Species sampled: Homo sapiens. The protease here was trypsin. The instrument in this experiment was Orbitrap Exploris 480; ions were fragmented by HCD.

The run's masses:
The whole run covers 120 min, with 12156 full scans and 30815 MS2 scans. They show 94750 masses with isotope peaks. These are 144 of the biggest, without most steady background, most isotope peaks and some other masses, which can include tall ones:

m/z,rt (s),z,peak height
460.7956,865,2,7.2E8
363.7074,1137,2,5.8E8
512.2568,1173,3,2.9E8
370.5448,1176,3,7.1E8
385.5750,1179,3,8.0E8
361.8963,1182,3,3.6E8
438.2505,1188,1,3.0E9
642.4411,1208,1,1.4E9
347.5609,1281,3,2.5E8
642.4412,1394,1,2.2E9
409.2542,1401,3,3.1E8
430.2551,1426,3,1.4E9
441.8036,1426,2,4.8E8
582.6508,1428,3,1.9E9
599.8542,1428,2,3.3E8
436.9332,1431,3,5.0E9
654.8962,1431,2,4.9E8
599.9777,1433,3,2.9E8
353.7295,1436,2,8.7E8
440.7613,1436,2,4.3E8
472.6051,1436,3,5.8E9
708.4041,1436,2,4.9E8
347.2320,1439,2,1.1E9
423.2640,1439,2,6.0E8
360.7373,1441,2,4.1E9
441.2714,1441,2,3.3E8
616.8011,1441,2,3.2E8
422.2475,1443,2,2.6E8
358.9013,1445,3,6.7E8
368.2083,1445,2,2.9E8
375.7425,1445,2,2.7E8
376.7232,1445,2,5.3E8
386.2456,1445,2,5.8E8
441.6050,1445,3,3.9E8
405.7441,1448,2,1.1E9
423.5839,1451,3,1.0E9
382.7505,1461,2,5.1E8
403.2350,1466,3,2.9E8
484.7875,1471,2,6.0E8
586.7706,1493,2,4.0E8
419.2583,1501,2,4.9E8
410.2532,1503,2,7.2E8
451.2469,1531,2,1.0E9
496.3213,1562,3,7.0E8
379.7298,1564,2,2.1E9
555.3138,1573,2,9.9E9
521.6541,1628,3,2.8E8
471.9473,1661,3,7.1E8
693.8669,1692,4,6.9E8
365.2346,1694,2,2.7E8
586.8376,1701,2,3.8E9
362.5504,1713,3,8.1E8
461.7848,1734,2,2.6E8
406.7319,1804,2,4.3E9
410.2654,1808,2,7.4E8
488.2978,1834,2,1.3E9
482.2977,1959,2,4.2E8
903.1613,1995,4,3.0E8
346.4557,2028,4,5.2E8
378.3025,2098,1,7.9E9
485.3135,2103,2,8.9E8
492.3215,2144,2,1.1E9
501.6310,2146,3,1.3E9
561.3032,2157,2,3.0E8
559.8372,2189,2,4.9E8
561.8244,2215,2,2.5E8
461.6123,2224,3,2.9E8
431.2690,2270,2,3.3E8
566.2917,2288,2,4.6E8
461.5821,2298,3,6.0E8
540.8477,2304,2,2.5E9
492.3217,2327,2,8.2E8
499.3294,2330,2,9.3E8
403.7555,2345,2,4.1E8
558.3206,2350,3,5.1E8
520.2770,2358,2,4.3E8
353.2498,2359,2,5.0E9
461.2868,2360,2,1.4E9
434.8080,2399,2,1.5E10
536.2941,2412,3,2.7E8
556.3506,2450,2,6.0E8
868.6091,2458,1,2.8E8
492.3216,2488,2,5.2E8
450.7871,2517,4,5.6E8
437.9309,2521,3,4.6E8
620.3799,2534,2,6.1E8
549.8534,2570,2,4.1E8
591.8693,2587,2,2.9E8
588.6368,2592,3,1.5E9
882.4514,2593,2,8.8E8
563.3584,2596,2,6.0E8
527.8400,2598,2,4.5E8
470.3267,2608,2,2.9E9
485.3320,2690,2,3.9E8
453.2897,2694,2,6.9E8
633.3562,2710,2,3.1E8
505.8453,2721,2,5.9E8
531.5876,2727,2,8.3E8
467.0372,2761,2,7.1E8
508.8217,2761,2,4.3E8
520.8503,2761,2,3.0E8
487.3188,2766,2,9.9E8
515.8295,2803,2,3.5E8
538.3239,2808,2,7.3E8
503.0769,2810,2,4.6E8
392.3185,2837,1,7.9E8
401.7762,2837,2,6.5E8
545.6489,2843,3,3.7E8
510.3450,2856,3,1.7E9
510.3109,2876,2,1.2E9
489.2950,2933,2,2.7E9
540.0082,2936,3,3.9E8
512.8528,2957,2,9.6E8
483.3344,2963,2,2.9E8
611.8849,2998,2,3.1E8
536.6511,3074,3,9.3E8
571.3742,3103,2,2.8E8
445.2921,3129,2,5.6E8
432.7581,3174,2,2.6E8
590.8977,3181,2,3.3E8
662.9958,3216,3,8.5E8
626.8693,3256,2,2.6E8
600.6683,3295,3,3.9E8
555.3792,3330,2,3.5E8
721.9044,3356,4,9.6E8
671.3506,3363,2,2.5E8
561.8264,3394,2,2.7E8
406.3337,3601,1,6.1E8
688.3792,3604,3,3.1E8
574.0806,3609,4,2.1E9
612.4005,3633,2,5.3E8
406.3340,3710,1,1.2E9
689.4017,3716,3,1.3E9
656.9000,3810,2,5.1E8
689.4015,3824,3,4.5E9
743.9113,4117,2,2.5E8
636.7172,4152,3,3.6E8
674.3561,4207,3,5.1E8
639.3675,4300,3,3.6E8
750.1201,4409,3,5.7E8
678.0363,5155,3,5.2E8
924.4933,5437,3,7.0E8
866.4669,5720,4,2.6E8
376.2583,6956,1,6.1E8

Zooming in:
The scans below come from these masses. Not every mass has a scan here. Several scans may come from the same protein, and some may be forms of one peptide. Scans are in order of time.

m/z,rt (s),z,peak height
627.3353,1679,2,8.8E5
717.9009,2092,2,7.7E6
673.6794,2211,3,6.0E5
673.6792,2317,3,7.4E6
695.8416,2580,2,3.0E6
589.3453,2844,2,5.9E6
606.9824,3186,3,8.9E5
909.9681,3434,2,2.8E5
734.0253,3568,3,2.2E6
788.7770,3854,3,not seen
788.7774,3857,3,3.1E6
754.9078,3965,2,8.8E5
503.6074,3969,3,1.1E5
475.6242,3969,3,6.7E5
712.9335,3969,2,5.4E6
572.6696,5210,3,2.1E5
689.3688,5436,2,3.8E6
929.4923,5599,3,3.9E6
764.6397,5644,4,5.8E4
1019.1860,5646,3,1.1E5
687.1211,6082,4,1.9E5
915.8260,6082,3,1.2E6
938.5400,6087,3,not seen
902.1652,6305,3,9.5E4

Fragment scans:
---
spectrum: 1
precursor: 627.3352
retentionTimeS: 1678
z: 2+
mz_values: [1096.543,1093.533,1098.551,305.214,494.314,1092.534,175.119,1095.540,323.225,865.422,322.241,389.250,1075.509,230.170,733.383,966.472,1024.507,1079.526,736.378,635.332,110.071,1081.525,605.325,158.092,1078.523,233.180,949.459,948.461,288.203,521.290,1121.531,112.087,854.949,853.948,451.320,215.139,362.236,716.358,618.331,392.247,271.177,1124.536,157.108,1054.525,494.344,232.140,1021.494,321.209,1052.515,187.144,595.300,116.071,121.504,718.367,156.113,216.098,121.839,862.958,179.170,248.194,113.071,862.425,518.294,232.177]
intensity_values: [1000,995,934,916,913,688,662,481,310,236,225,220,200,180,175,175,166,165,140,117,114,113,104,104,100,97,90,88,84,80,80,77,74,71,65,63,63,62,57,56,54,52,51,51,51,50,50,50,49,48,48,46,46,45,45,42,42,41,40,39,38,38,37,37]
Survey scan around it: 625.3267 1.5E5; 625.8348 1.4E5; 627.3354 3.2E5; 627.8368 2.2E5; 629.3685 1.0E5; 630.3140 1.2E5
ID: (tmtpro)-SENTETLR 99%
Matched peaks:
305.21 → cleaved tag
175.12 → y1
865.42 → b5
389.25 → y3
733.38 → y6
966.47 → b6
736.38 → b4
635.33 → b3
158.09 → y1-17
949.46 → b6-18 isotope
948.46 → b6-18
288.20 → y2
521.29 → b2
112.09 → imm R-17
716.36 → y6-17
618.33 → prec-18^2+
392.25 → b1
271.18 → y2-17
157.11 → y1-18
718.37 → b4-18
862.43 → y7
518.29 → y4

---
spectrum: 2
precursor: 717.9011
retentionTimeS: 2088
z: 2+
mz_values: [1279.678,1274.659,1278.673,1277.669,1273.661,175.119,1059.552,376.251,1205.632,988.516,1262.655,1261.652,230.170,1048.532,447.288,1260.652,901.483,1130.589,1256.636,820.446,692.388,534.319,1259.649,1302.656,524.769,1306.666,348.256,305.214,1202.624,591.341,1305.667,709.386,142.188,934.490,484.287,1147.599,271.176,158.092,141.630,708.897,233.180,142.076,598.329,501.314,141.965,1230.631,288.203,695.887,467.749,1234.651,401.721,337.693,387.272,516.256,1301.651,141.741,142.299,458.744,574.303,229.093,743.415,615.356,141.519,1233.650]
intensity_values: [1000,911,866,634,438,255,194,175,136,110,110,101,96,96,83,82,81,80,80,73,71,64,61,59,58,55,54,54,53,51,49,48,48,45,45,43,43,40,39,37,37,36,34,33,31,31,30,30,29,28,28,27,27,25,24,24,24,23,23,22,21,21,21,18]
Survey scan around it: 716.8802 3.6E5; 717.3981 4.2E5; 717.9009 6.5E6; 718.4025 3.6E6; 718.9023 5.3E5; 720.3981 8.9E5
ID: (tmtpro)-AASGTQNNVLR 99%
Matched peaks:
175.12 → y1
1059.55 → y10
376.25 → b1
988.52 → y9
1048.53 → b8
447.29 → b2
901.48 → y8
820.45 → b6
692.39 → b5
534.32 → b3
348.26 → a1
305.21 → cleaved tag
591.34 → b4
709.39 → prec-17^2+
934.49 → b7
484.29 → y4-17
1147.60 → b9
271.18 → y2-17
158.09 → y1-17
708.90 → prec-18^2+
598.33 → y5-17
501.31 → y4
288.20 → y2
387.27 → y3
743.42 → y6
615.36 → y5

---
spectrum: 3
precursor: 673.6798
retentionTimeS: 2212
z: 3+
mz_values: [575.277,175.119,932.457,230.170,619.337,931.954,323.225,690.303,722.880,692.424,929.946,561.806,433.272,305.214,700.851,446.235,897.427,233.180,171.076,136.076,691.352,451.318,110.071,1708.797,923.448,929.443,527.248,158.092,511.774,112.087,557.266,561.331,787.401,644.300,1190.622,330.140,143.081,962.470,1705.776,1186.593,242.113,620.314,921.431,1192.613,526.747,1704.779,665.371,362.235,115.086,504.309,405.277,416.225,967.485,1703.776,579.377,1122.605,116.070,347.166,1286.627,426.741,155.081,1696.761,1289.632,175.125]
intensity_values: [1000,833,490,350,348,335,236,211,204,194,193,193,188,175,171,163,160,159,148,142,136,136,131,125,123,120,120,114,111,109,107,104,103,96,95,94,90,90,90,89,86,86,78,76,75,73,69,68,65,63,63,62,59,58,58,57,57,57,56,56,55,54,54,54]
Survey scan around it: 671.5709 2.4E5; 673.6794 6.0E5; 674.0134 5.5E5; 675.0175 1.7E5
ID: (tmtpro)-QADYDK(tmtpro)DEVGDR 99%
Matched peaks:
575.28 → y5
175.12 → y1
619.34 → b3
690.30 → y6
722.88 → b7^2+
561.81 → y7^2+
433.27 → b1
305.21 → cleaved tag
700.85 → y9^2+
446.24 → y4
897.43 → b5
136.08 → imm Y
158.09 → y1-17
112.09 → imm R-17
557.27 → y5-18
787.40 → b8^2+
330.14 → y3-17
665.37 → b6^2+
504.31 → b2
405.28 → a1
1122.61 → y7
347.17 → y3

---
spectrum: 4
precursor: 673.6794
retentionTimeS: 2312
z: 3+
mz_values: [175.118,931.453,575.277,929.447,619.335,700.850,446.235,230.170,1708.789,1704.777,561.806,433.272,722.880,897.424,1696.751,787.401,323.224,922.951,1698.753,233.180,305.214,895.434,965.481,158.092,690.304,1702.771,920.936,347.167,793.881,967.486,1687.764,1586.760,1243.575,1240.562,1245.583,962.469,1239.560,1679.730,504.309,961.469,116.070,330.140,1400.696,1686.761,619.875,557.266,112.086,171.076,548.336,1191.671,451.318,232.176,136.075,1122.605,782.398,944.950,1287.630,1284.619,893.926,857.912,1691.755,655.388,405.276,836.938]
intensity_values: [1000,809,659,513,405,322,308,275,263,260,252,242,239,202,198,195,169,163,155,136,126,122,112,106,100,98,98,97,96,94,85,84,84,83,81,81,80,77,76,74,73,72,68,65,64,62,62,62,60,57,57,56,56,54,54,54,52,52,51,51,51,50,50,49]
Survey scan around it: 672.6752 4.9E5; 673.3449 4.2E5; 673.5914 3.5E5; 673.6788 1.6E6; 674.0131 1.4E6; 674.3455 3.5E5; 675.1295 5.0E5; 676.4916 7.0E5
The same precursor as scan 3, but 2 min later. The peaks in common include scan 3's y1, y3, y4, y5, y6, y7, y7^2+ and y9^2+.
ID: (tmtpro)-QADYDK(tmtpro)DEVGDR 99%
Matched peaks:
175.12 → y1
575.28 → y5
619.34 → b3
700.85 → y9^2+
446.24 → y4
561.81 → y7^2+
433.27 → b1
722.88 → b7^2+
897.42 → b5
787.40 → b8^2+
922.95 → b11^2+
305.21 → cleaved tag
158.09 → y1-17
690.30 → y6
347.17 → y3
793.88 → y11^2+
1586.76 → y11
504.31 → b2
330.14 → y3-17
1400.70 → y9
557.27 → y5-18
112.09 → imm R-17
548.34 → int(DK(tmtpro))
136.08 → imm Y
1122.61 → y7
782.40 → b4
405.28 → a1
836.94 → b9^2+

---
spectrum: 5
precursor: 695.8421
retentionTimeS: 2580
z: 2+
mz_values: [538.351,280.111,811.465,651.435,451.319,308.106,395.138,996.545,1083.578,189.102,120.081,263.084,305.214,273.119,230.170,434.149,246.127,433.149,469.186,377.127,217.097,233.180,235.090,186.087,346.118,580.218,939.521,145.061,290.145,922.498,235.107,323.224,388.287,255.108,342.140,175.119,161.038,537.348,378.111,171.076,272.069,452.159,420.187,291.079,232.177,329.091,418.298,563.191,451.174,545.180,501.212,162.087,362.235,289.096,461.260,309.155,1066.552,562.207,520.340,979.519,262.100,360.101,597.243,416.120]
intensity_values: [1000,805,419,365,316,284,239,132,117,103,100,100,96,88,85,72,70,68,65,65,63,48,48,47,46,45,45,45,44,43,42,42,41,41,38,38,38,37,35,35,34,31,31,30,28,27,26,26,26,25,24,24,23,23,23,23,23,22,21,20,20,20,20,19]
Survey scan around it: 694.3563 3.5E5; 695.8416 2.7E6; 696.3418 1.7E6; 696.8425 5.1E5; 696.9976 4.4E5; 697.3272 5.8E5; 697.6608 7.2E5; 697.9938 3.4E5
ID: C(cam)FSGQC(cam)ISK(tmtpro) 99%
Matched peaks:
538.35 → y2
280.11 → a2
811.47 → y4
651.44 → y3
451.32 → y1
308.11 → b2
395.14 → b3
996.55 → y6
1083.58 → y7
120.08 → imm F
305.21 → cleaved tag
273.12 → int(SGQ)
434.15 → b4-18
433.15 → int(SGQC(cam))
377.13 → b3-18
217.10 → int(FS-18)
186.09 → int(GQ)
346.12 → int(GQC(cam))
580.22 → b5
939.52 → y5
145.06 → int(SG)
922.50 → y5-17
235.11 → int(FS)
255.11 → int(SGQ-18)
452.16 → b4
420.19 → int(FSGQ)
563.19 → b5-17
289.10 → int(QC(cam))
461.26 → y5-18^2+
1066.55 → y7-17
562.21 → b5-18
520.34 → y2-18
979.52 → y6-17

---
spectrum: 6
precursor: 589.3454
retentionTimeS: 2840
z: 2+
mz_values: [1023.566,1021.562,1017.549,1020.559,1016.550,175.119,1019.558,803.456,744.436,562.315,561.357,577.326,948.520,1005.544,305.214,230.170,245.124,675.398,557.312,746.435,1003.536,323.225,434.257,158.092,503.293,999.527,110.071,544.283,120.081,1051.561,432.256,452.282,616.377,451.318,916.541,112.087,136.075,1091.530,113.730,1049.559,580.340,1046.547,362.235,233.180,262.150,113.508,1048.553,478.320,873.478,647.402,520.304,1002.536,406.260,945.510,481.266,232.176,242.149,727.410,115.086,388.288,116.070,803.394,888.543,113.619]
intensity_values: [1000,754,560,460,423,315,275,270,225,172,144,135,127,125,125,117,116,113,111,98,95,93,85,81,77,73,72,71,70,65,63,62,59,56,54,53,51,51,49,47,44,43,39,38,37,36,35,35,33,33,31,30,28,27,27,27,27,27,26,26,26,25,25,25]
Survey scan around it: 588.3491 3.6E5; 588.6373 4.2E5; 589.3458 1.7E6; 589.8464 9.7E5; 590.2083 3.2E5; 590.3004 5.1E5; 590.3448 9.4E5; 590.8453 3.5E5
ID: (tmtpro)-EQIAGLSR 99%
Matched peaks:
175.12 → y1
803.46 → b5
744.44 → y7
562.32 → b2
305.21 → cleaved tag
245.12 → y2-17
675.40 → b3
746.44 → b4
434.26 → b1
158.09 → y1-17
503.29 → y5
432.26 → y4
616.38 → y6
916.54 → b6
112.09 → imm R-17
580.34 → prec-18^2+
262.15 → y2
647.40 → a3
406.26 → a1
242.15 → int(IAG)
727.41 → y7-17
888.54 → a6

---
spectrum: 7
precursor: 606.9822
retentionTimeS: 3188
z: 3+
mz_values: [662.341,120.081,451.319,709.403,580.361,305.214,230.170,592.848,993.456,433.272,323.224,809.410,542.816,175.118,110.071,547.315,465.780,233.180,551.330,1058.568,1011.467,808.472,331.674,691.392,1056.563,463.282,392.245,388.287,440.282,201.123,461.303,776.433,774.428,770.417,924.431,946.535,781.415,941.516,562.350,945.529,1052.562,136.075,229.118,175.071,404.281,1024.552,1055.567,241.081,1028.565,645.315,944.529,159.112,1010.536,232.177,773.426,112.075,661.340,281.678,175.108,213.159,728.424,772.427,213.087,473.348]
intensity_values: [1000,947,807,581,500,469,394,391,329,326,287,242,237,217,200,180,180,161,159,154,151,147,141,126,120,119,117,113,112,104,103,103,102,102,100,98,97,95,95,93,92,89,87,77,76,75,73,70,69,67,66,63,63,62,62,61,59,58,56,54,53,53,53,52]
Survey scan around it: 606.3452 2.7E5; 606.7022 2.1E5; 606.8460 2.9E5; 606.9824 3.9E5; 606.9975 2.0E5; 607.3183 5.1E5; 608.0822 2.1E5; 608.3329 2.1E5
ID: (tmtpro)-QNDFN(deam)SVEEK(tmtpro) 99%
Matched peaks:
662.34 → b3
120.08 → imm F
451.32 → y1
709.40 → y3
580.36 → y2
305.21 → cleaved tag
993.46 → b6-18
433.27 → b1
809.41 → b4
547.32 → b2
1011.47 → b6
808.47 → y4
691.39 → y3-18
201.12 → int(VE-28)
924.43 → b5
781.42 → a4
562.35 → y2-18
229.12 → int(VE)
645.32 → b3-17
1010.54 → y6
281.68 → y2-18^2+

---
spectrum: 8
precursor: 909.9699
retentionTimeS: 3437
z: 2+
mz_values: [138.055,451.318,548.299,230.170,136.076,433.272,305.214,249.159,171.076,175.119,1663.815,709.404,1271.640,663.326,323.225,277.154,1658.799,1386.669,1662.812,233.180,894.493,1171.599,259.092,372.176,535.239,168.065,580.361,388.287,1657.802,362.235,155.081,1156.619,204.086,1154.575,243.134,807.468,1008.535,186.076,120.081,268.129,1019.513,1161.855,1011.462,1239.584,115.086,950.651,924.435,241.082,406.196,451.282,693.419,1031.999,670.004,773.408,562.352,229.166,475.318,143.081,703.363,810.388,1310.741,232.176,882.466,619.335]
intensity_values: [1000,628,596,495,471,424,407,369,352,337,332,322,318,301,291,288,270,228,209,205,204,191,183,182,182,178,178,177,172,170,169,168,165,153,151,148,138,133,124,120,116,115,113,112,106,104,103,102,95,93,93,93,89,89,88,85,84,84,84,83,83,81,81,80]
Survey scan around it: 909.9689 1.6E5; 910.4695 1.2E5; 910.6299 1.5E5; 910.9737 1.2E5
The same neutral mass as scan 7, at another charge, but 4 min later. A modification may sit on another residue here, which would move the fragments between the two sites. Recurring here: scan 7's b1, b5, b6, y1, y2 and y3.
ID: (tmtpro)-QN(deam)DFNSVEEK(tmtpro) 99%
Matched peaks:
451.32 → y1
548.30 → b2
433.27 → b1
305.21 → cleaved tag
709.40 → y3
1271.64 → y8
663.33 → b3
1386.67 → y9
580.36 → y2
1156.62 → y7
120.08 → imm F
1011.46 → b6
1239.58 → b8
924.44 → b5
562.35 → y2-18
810.39 → b4

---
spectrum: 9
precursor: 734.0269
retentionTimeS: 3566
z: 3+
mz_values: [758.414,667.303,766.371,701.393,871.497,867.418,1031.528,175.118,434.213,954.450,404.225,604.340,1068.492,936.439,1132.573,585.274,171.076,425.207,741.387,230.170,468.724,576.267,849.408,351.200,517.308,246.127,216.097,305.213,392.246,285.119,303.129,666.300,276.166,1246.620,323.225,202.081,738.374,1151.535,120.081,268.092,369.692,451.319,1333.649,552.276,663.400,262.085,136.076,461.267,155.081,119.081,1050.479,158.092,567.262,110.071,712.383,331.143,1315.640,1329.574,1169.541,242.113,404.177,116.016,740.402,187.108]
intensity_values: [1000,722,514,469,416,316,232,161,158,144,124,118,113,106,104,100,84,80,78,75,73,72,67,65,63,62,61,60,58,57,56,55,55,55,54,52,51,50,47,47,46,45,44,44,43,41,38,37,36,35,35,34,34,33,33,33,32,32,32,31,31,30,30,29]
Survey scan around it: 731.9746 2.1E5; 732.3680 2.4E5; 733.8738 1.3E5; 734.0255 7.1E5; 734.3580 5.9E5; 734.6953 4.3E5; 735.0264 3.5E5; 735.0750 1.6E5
ID: (tmtpro)-SC(cam)DVTSNTC(cam)LGPSIQTR 99%
Matched peaks:
758.41 → y7
667.30 → b3
766.37 → b4
701.39 → y6
871.50 → y8
867.42 → b5
1031.53 → y9
175.12 → y1
954.45 → b6
404.23 → y3
604.34 → y5
1068.49 → b7
936.44 → b6-18
1132.57 → y10
741.39 → y7-17
849.41 → b5-18
351.20 → y6^2+
517.31 → y4
216.10 → int(NT)
305.21 → cleaved tag
392.25 → b1
285.12 → int(TSN-18)
303.13 → int(TSN)
276.17 → y2
1246.62 → y11
202.08 → int(SN)
738.37 → a4
1151.54 → b8-18
1333.65 → y12
552.28 → b2
262.09 → int(TC(cam))
155.08 → int(GP)
1050.48 → b7-18
158.09 → y1-17
331.14 → int(C(cam)LG)
1315.64 → y12-18
1329.57 → b9
1169.54 → b8
242.11 → int(GPS)
404.18 → int(TSNT)
740.40 → y7-18

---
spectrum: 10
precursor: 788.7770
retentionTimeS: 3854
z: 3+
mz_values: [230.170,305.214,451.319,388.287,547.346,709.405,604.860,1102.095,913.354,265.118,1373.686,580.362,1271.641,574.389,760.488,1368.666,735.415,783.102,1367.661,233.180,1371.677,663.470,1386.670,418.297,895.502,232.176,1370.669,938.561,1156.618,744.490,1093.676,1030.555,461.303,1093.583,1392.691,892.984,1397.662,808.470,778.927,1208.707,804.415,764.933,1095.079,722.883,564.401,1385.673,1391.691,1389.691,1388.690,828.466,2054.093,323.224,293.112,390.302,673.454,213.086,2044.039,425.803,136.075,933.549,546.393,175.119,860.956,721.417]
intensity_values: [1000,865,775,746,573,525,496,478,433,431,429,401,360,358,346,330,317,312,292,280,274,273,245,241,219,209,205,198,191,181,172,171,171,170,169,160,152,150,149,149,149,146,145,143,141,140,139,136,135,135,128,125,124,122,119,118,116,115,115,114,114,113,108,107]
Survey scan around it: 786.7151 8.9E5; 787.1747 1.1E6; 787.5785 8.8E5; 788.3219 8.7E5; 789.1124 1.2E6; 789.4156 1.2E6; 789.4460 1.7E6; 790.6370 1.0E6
Relative to scan 8, this peptide measures about 545.38 Da heavier. Shared peaks include that scan's y1, y2, y3, y7, y8 and y9. Shifted by that mass: that scan's b2 to 1093.68 (b4 here), b3 to 1208.71 (b5 here).
ID: (tmtpro)-LK(tmtpro)QN(deam)DFNSVEEK(tmtpro) 95%; else (tmtpro)-LK(tmtpro)Q(deam)NDFNSVEEK(tmtpro) 5%
Matched peaks for the first candidate:
305.21 → cleaved tag
451.32 → y1
547.35 → b4^2+
709.41 → y3
604.86 → b5^2+
580.36 → y2
1271.64 → y8
1368.67 → y9-18
735.42 → b7^2+
783.10 → prec-17^3+
1386.67 → y9
418.30 → b1
895.50 → y5
1156.62 → y7
1093.68 → b4
892.98 → b10^2+
808.47 → y4
778.93 → b8^2+
1208.71 → b5
828.47 → b9^2+
390.30 → a1
425.80 → b2^2+

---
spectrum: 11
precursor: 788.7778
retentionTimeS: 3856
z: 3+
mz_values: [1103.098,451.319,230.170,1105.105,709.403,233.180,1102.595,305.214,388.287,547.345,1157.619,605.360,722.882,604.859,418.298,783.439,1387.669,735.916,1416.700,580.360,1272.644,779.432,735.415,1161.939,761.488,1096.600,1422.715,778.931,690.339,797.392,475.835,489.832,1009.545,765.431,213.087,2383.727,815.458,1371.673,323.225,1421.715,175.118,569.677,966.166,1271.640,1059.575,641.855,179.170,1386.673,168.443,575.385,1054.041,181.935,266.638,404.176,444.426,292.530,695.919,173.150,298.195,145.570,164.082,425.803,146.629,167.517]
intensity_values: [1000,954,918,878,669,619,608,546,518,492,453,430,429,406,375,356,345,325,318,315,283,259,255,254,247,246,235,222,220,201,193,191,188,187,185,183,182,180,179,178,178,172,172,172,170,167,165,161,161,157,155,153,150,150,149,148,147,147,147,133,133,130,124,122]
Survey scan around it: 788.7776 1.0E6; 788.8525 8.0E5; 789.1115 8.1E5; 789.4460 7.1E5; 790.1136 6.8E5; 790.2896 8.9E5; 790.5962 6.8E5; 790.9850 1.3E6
The same precursor as scan 10 and at about the same time. The peaks in common include scan 10's b5^2+, b7^2+, b8^2+, y1, y2, y3, y8 and y9.
ID: (tmtpro)-LK(tmtpro)QN(deam)DFNSVEEK(tmtpro) 99%
Matched peaks:
451.32 → y1
709.40 → y3
305.21 → cleaved tag
547.35 → b4^2+
605.36 → b5^2+ isotope
604.86 → b5^2+
418.30 → b1
735.92 → b7^2+ isotope
580.36 → y2
779.43 → b8^2+ isotope
735.42 → b7^2+
778.93 → b8^2+
489.83 → b3^2+
1009.55 → y6
1271.64 → y8
1386.67 → y9
425.80 → b2^2+

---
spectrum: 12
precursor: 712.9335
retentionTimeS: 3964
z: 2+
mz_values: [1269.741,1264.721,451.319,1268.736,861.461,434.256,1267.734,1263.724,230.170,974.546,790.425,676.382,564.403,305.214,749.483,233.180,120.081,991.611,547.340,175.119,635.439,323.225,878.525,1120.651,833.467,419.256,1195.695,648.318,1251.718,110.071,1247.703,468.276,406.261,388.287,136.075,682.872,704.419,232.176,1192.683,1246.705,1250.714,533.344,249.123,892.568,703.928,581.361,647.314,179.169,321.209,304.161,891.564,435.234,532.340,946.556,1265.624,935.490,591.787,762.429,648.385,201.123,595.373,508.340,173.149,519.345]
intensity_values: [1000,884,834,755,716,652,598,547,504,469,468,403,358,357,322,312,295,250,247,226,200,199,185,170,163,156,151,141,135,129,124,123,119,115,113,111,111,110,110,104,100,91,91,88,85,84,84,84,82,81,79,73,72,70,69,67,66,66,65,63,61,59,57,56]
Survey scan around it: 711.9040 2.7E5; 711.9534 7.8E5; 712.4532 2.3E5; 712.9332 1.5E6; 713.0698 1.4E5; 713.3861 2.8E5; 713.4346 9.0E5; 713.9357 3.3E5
ID: (tmtpro)-ELENALK(tmtpro) 99%
Matched peaks:
451.32 → y1
861.46 → b5
434.26 → b1
974.55 → b6
790.43 → b4
676.38 → b3
564.40 → y2
305.21 → cleaved tag
749.48 → y4
991.61 → y6
547.34 → b2
635.44 → y3
878.53 → y5
833.47 → a5
406.26 → a1
704.42 → prec-17^2+
703.93 → prec-18^2+
946.56 → a6
762.43 → a4
648.39 → a3
519.35 → a2

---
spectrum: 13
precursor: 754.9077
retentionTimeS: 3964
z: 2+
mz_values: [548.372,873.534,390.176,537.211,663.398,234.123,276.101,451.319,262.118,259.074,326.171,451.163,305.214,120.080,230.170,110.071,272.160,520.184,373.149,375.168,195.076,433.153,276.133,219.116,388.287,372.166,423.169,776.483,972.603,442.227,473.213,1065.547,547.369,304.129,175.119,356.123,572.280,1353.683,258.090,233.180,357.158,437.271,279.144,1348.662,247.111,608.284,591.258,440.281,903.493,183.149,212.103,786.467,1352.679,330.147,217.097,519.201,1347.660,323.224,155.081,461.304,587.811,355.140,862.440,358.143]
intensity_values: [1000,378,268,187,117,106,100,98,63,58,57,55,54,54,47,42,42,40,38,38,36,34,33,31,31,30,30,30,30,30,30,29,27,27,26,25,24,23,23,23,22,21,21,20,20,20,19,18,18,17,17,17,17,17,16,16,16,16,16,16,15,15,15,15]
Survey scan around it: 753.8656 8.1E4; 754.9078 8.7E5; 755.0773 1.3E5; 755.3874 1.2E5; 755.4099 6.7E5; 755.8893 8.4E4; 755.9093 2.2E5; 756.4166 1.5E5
ID: NFQM(ox)VPLDPK(tmtpro) 99%
Matched peaks:
548.37 → y2
873.53 → y5
390.18 → b3
537.21 → b4
663.40 → y3
234.12 → a2
276.10 → int(QM(ox))
451.32 → y1
262.12 → b2
326.17 → int(PLD)
305.21 → cleaved tag
120.08 → imm F
520.18 → b4-17
373.15 → b3-17
375.17 → int(QM(ox)V)
276.13 → int(FQ)
219.12 → int(M(ox)V-28)
372.17 → b3-18
423.17 → int(FQM(ox))
776.48 → y4
972.60 → y6
473.21 → b4-64
572.28 → b5-64
437.27 → y5^2+
247.11 → int(M(ox)V)
519.20 → b4-18

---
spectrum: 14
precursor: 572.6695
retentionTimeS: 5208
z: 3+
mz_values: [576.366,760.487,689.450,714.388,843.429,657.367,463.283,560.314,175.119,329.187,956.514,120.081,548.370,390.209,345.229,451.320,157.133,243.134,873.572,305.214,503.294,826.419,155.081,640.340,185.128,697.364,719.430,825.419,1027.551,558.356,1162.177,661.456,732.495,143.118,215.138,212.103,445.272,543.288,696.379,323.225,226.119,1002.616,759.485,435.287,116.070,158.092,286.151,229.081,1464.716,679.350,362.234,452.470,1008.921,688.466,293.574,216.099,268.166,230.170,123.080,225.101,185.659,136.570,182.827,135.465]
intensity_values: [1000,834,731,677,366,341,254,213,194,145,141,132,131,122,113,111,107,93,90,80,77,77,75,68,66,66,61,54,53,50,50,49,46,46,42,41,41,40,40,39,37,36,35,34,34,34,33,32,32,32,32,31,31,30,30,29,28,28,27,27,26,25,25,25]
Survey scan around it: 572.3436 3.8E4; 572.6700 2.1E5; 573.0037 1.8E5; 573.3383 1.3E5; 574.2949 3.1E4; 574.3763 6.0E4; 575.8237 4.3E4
ID: (tmtpro)-GTLLALEGPGLSQR 99%
Matched peaks:
576.37 → b3
760.49 → b5
689.45 → b4
714.39 → y7
843.43 → y8
657.37 → y6
463.28 → b2
560.31 → y5
175.12 → y1
329.19 → y6^2+
956.51 → y9
548.37 → a3
390.21 → y3
157.13 → int(LA-28)
243.13 → int(LE)
873.57 → b6
305.21 → cleaved tag
503.29 → y4
155.08 → int(GP)
640.34 → y6-17
185.13 → int(LA)
697.36 → y7-17
825.42 → y8-18
1027.55 → y10
558.36 → b3-18
661.46 → a4
732.50 → a5
215.14 → int(TL)
212.10 → int(GPG)
445.27 → b2-18
543.29 → y5-17
696.38 → y7-18
1002.62 → b7
435.29 → a2
158.09 → y1-17
286.15 → y2-17
362.23 → b1
216.10 → int(SQ)
268.17 → int(PGL)

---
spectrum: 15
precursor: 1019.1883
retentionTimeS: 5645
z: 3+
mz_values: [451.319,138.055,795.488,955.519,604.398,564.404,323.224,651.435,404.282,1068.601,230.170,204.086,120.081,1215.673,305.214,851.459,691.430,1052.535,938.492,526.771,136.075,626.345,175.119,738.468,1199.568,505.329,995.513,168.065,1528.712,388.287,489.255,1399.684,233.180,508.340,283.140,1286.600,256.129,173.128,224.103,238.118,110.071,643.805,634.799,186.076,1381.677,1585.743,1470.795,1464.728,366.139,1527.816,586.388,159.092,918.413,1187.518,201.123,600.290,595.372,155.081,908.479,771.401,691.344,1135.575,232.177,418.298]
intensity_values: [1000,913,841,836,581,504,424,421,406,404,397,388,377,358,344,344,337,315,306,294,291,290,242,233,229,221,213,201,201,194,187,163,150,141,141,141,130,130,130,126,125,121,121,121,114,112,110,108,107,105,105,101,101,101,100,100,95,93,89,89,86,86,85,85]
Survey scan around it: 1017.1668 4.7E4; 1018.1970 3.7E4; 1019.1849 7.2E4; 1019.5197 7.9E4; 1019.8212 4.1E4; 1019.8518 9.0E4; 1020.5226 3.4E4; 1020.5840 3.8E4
ID: (tmtpro)-VTVSC(cam)SGGM(ox)SLEGPSAFLC(cam)GSSLK(tmtpro) 90%
Matched peaks:
451.32 → y1
795.49 → y5
955.52 → y6
604.40 → b3
564.40 → y2
651.44 → y3
404.28 → b1
1068.60 → y7
120.08 → imm F
1215.67 → y8
305.21 → cleaved tag
851.46 → b5
691.43 → b4
1052.54 → b8
938.49 → b6
738.47 → y4
1199.57 → b9
505.33 → b2
995.51 → b7
1399.68 → b11
1286.60 → b10
256.13 → int(PSA)
173.13 → int(TV-28)
238.12 → int(PSA-18)
1381.68 → b11-18
1585.74 → b13
1470.80 → y11
1464.73 → b12-64
1527.82 → y12
586.39 → b3-18
201.12 → int(TV)
155.08 → int(GP)
1135.58 → b9-64

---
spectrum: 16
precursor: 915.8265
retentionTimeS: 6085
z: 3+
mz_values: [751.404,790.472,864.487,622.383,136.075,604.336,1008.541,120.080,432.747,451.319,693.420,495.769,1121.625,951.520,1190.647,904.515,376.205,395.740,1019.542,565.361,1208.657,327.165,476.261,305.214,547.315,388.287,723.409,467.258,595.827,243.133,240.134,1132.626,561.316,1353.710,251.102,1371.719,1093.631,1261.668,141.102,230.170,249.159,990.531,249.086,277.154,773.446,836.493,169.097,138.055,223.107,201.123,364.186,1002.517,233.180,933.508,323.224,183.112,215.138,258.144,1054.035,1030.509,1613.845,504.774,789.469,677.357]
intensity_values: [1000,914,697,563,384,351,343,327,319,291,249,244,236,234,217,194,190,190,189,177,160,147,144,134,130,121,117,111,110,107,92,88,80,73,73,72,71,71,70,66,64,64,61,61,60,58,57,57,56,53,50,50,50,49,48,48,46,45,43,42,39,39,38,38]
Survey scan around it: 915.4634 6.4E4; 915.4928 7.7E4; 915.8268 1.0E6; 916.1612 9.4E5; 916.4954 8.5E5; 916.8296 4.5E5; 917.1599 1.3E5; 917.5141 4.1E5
ID: (tmtpro)-GGGAGFISGLSYLELDNPAGNK(tmtpro) 99%
Matched peaks:
751.40 → b6
790.47 → y5
864.49 → b7
622.38 → y3
136.08 → imm Y
604.34 → b5
1008.54 → b9
120.08 → imm F
451.32 → y1
693.42 → y4
1121.63 → b10
951.52 → b8
1190.65 → b11-18
904.52 → y6
395.74 → y5^2+
1019.54 → y7
565.36 → y2
1208.66 → b11
305.21 → cleaved tag
547.32 → b4
723.41 → a6
243.13 → int(LE)
240.13 → int(ISG-18)
1132.63 → y8
1353.71 → b12-18
251.10 → int(SY)
1371.72 → b12
1093.63 → a10
1261.67 → y9
141.10 → int(PA-28)
249.16 → int(YL-28)
990.53 → b9-18
277.15 → int(YL)
773.45 → y5-17
836.49 → a7
169.10 → int(PA)
223.11 → int(SY-28)
201.12 → int(IS)
364.19 → int(LSY)
1002.52 → y7-17
933.51 → b8-18
183.11 → int(IS-18)
215.14 → int(LE-28)
258.14 → int(ISG)
1613.85 → b14

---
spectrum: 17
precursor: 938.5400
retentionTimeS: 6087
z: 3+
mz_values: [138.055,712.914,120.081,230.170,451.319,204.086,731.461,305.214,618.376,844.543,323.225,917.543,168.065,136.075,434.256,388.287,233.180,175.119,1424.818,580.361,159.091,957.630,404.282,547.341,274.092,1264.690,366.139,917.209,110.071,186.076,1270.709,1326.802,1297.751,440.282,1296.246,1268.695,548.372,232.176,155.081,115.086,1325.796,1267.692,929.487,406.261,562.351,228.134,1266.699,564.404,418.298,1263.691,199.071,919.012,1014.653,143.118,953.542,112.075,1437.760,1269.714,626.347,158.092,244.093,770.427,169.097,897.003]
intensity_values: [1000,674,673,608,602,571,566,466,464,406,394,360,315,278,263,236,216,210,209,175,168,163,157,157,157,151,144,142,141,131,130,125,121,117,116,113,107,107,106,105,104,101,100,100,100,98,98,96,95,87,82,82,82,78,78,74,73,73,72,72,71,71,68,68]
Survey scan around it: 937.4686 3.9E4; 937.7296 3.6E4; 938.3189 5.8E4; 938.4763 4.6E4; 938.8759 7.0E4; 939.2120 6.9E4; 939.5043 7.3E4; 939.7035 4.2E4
ID: (tmtpro)-ELAILLGM(ox)LDPAEK(tmtpro)DEK(tmtpro) 99%
Matched peaks:
712.91 → y7^2+
451.32 → y1
731.46 → b4
305.21 → cleaved tag
618.38 → b3
844.54 → b5
917.54 → prec-64^3+ isotope
434.26 → b1
1424.82 → y7
580.36 → y2
957.63 → b6
547.34 → b2
917.21 → prec-64^3+
1326.80 → b10-64 isotope
1325.80 → b10-64
406.26 → a1
562.35 → y2-18
1014.65 → b7
770.43 → y8^2+

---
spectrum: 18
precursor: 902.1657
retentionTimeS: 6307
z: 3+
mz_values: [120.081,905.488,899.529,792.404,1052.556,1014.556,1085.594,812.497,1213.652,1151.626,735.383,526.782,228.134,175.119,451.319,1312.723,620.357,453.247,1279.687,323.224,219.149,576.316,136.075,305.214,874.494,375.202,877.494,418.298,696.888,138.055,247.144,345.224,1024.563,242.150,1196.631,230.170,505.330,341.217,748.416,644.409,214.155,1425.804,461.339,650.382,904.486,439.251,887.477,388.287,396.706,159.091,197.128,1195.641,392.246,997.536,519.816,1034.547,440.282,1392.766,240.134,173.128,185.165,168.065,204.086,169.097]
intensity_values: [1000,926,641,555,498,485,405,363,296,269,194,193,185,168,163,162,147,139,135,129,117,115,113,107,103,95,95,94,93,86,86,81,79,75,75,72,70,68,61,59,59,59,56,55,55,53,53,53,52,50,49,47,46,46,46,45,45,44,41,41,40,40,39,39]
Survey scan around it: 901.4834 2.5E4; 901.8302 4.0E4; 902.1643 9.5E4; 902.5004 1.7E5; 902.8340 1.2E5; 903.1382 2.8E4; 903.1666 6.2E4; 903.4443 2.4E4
ID: (tmtpro)-SIDN(deam)GIFVQLVQAN(deam)SPASLVGLR 99%
Matched peaks:
120.08 → imm F
905.49 → b6
899.53 → y9
792.40 → b5
1052.56 → b7
1014.56 → y10
1085.59 → y11
812.50 → y8
1213.65 → y12
1151.63 → b8
735.38 → b4
228.13 → int(VQ)
175.12 → y1
1312.72 → y13
620.36 → b3
1279.69 → b9
219.15 → int(FV-28)
305.21 → cleaved tag
375.20 → int(FVQ)
877.49 → a6
247.14 → int(FV)
345.22 → y3
1024.56 → a7
242.15 → int(QL)
1196.63 → y12-17
505.33 → b2
341.22 → int(VQL)
644.41 → y6
214.16 → int(QL-28)
1425.80 → y14
887.48 → b6-18
1195.64 → y12-18
392.25 → b1
997.54 → y10-17
1034.55 → b7-18
1392.77 → b10
169.10 → int(PA)

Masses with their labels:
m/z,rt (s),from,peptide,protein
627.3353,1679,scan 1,(tmtpro)-SENTETLR,THBS2
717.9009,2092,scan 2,(tmtpro)-AASGTQNNVLR,C7
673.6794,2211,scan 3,(tmtpro)-QADYDK(tmtpro)DEVGDR,THBS2
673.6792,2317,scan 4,(tmtpro)-QADYDK(tmtpro)DEVGDR,THBS2
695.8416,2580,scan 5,C(cam)FSGQC(cam)ISK(tmtpro),C7
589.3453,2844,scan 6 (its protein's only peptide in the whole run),(tmtpro)-EQIAGLSR,DAG1 (rests on one peptide)
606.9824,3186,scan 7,(tmtpro)-QNDFN(deam)SVEEK(tmtpro),C7
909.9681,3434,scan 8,(tmtpro)-QN(deam)DFNSVEEK(tmtpro),C7
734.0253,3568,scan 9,(tmtpro)-SC(cam)DVTSNTC(cam)LGPSIQTR,THBS2
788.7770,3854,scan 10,(tmtpro)-LK(tmtpro)QN(deam)DFNSVEEK(tmtpro) (site uncertain),C7
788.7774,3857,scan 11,(tmtpro)-LK(tmtpro)QN(deam)DFNSVEEK(tmtpro),C7
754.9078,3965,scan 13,NFQM(ox)VPLDPK(tmtpro),THBS2
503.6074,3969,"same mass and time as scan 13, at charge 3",NFQM(ox)VPLDPK(tmtpro),THBS2
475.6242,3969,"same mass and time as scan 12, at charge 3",(tmtpro)-ELENALK(tmtpro),C7 (or a close relative)
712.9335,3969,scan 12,(tmtpro)-ELENALK(tmtpro),C7 (or a close relative)
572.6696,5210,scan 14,(tmtpro)-GTLLALEGPGLSQR,THBS2
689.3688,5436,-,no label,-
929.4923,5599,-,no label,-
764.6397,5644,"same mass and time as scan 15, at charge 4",(tmtpro)-VTVSC(cam)SGGM(ox)SLEGPSAFLC(cam)GSSLK(tmtpro),C7
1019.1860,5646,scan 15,(tmtpro)-VTVSC(cam)SGGM(ox)SLEGPSAFLC(cam)GSSLK(tmtpro),C7
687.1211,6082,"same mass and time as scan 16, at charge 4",(tmtpro)-GGGAGFISGLSYLELDNPAGNK(tmtpro),C7
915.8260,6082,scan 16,(tmtpro)-GGGAGFISGLSYLELDNPAGNK(tmtpro),C7
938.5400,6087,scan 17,(tmtpro)-ELAILLGM(ox)LDPAEK(tmtpro)DEK(tmtpro),PRDX6
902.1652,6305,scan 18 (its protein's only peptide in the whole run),(tmtpro)-SIDN(deam)GIFVQLVQAN(deam)SPASLVGLR,SDCBP (rests on one peptide)

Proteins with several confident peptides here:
- Scans 1, 3, 4, 9, 13 and 14: 5 peptides of Thrombospondin-2 (THBS2, P35442). These scans cover residues 98-111, 238-245, 407-423, 764-775 and 961-970 of its 1172 residues.
- Scans 2, 5, 7, 8, 10, 11, 12, 15 and 16: 7 peptides of Complement component C7 (C7, P10643). These scans cover residues 91-99, 324-335, 355-372, 379-400 and 655-678 of its 843 residues. 1 of the peptides could also come from a close relative.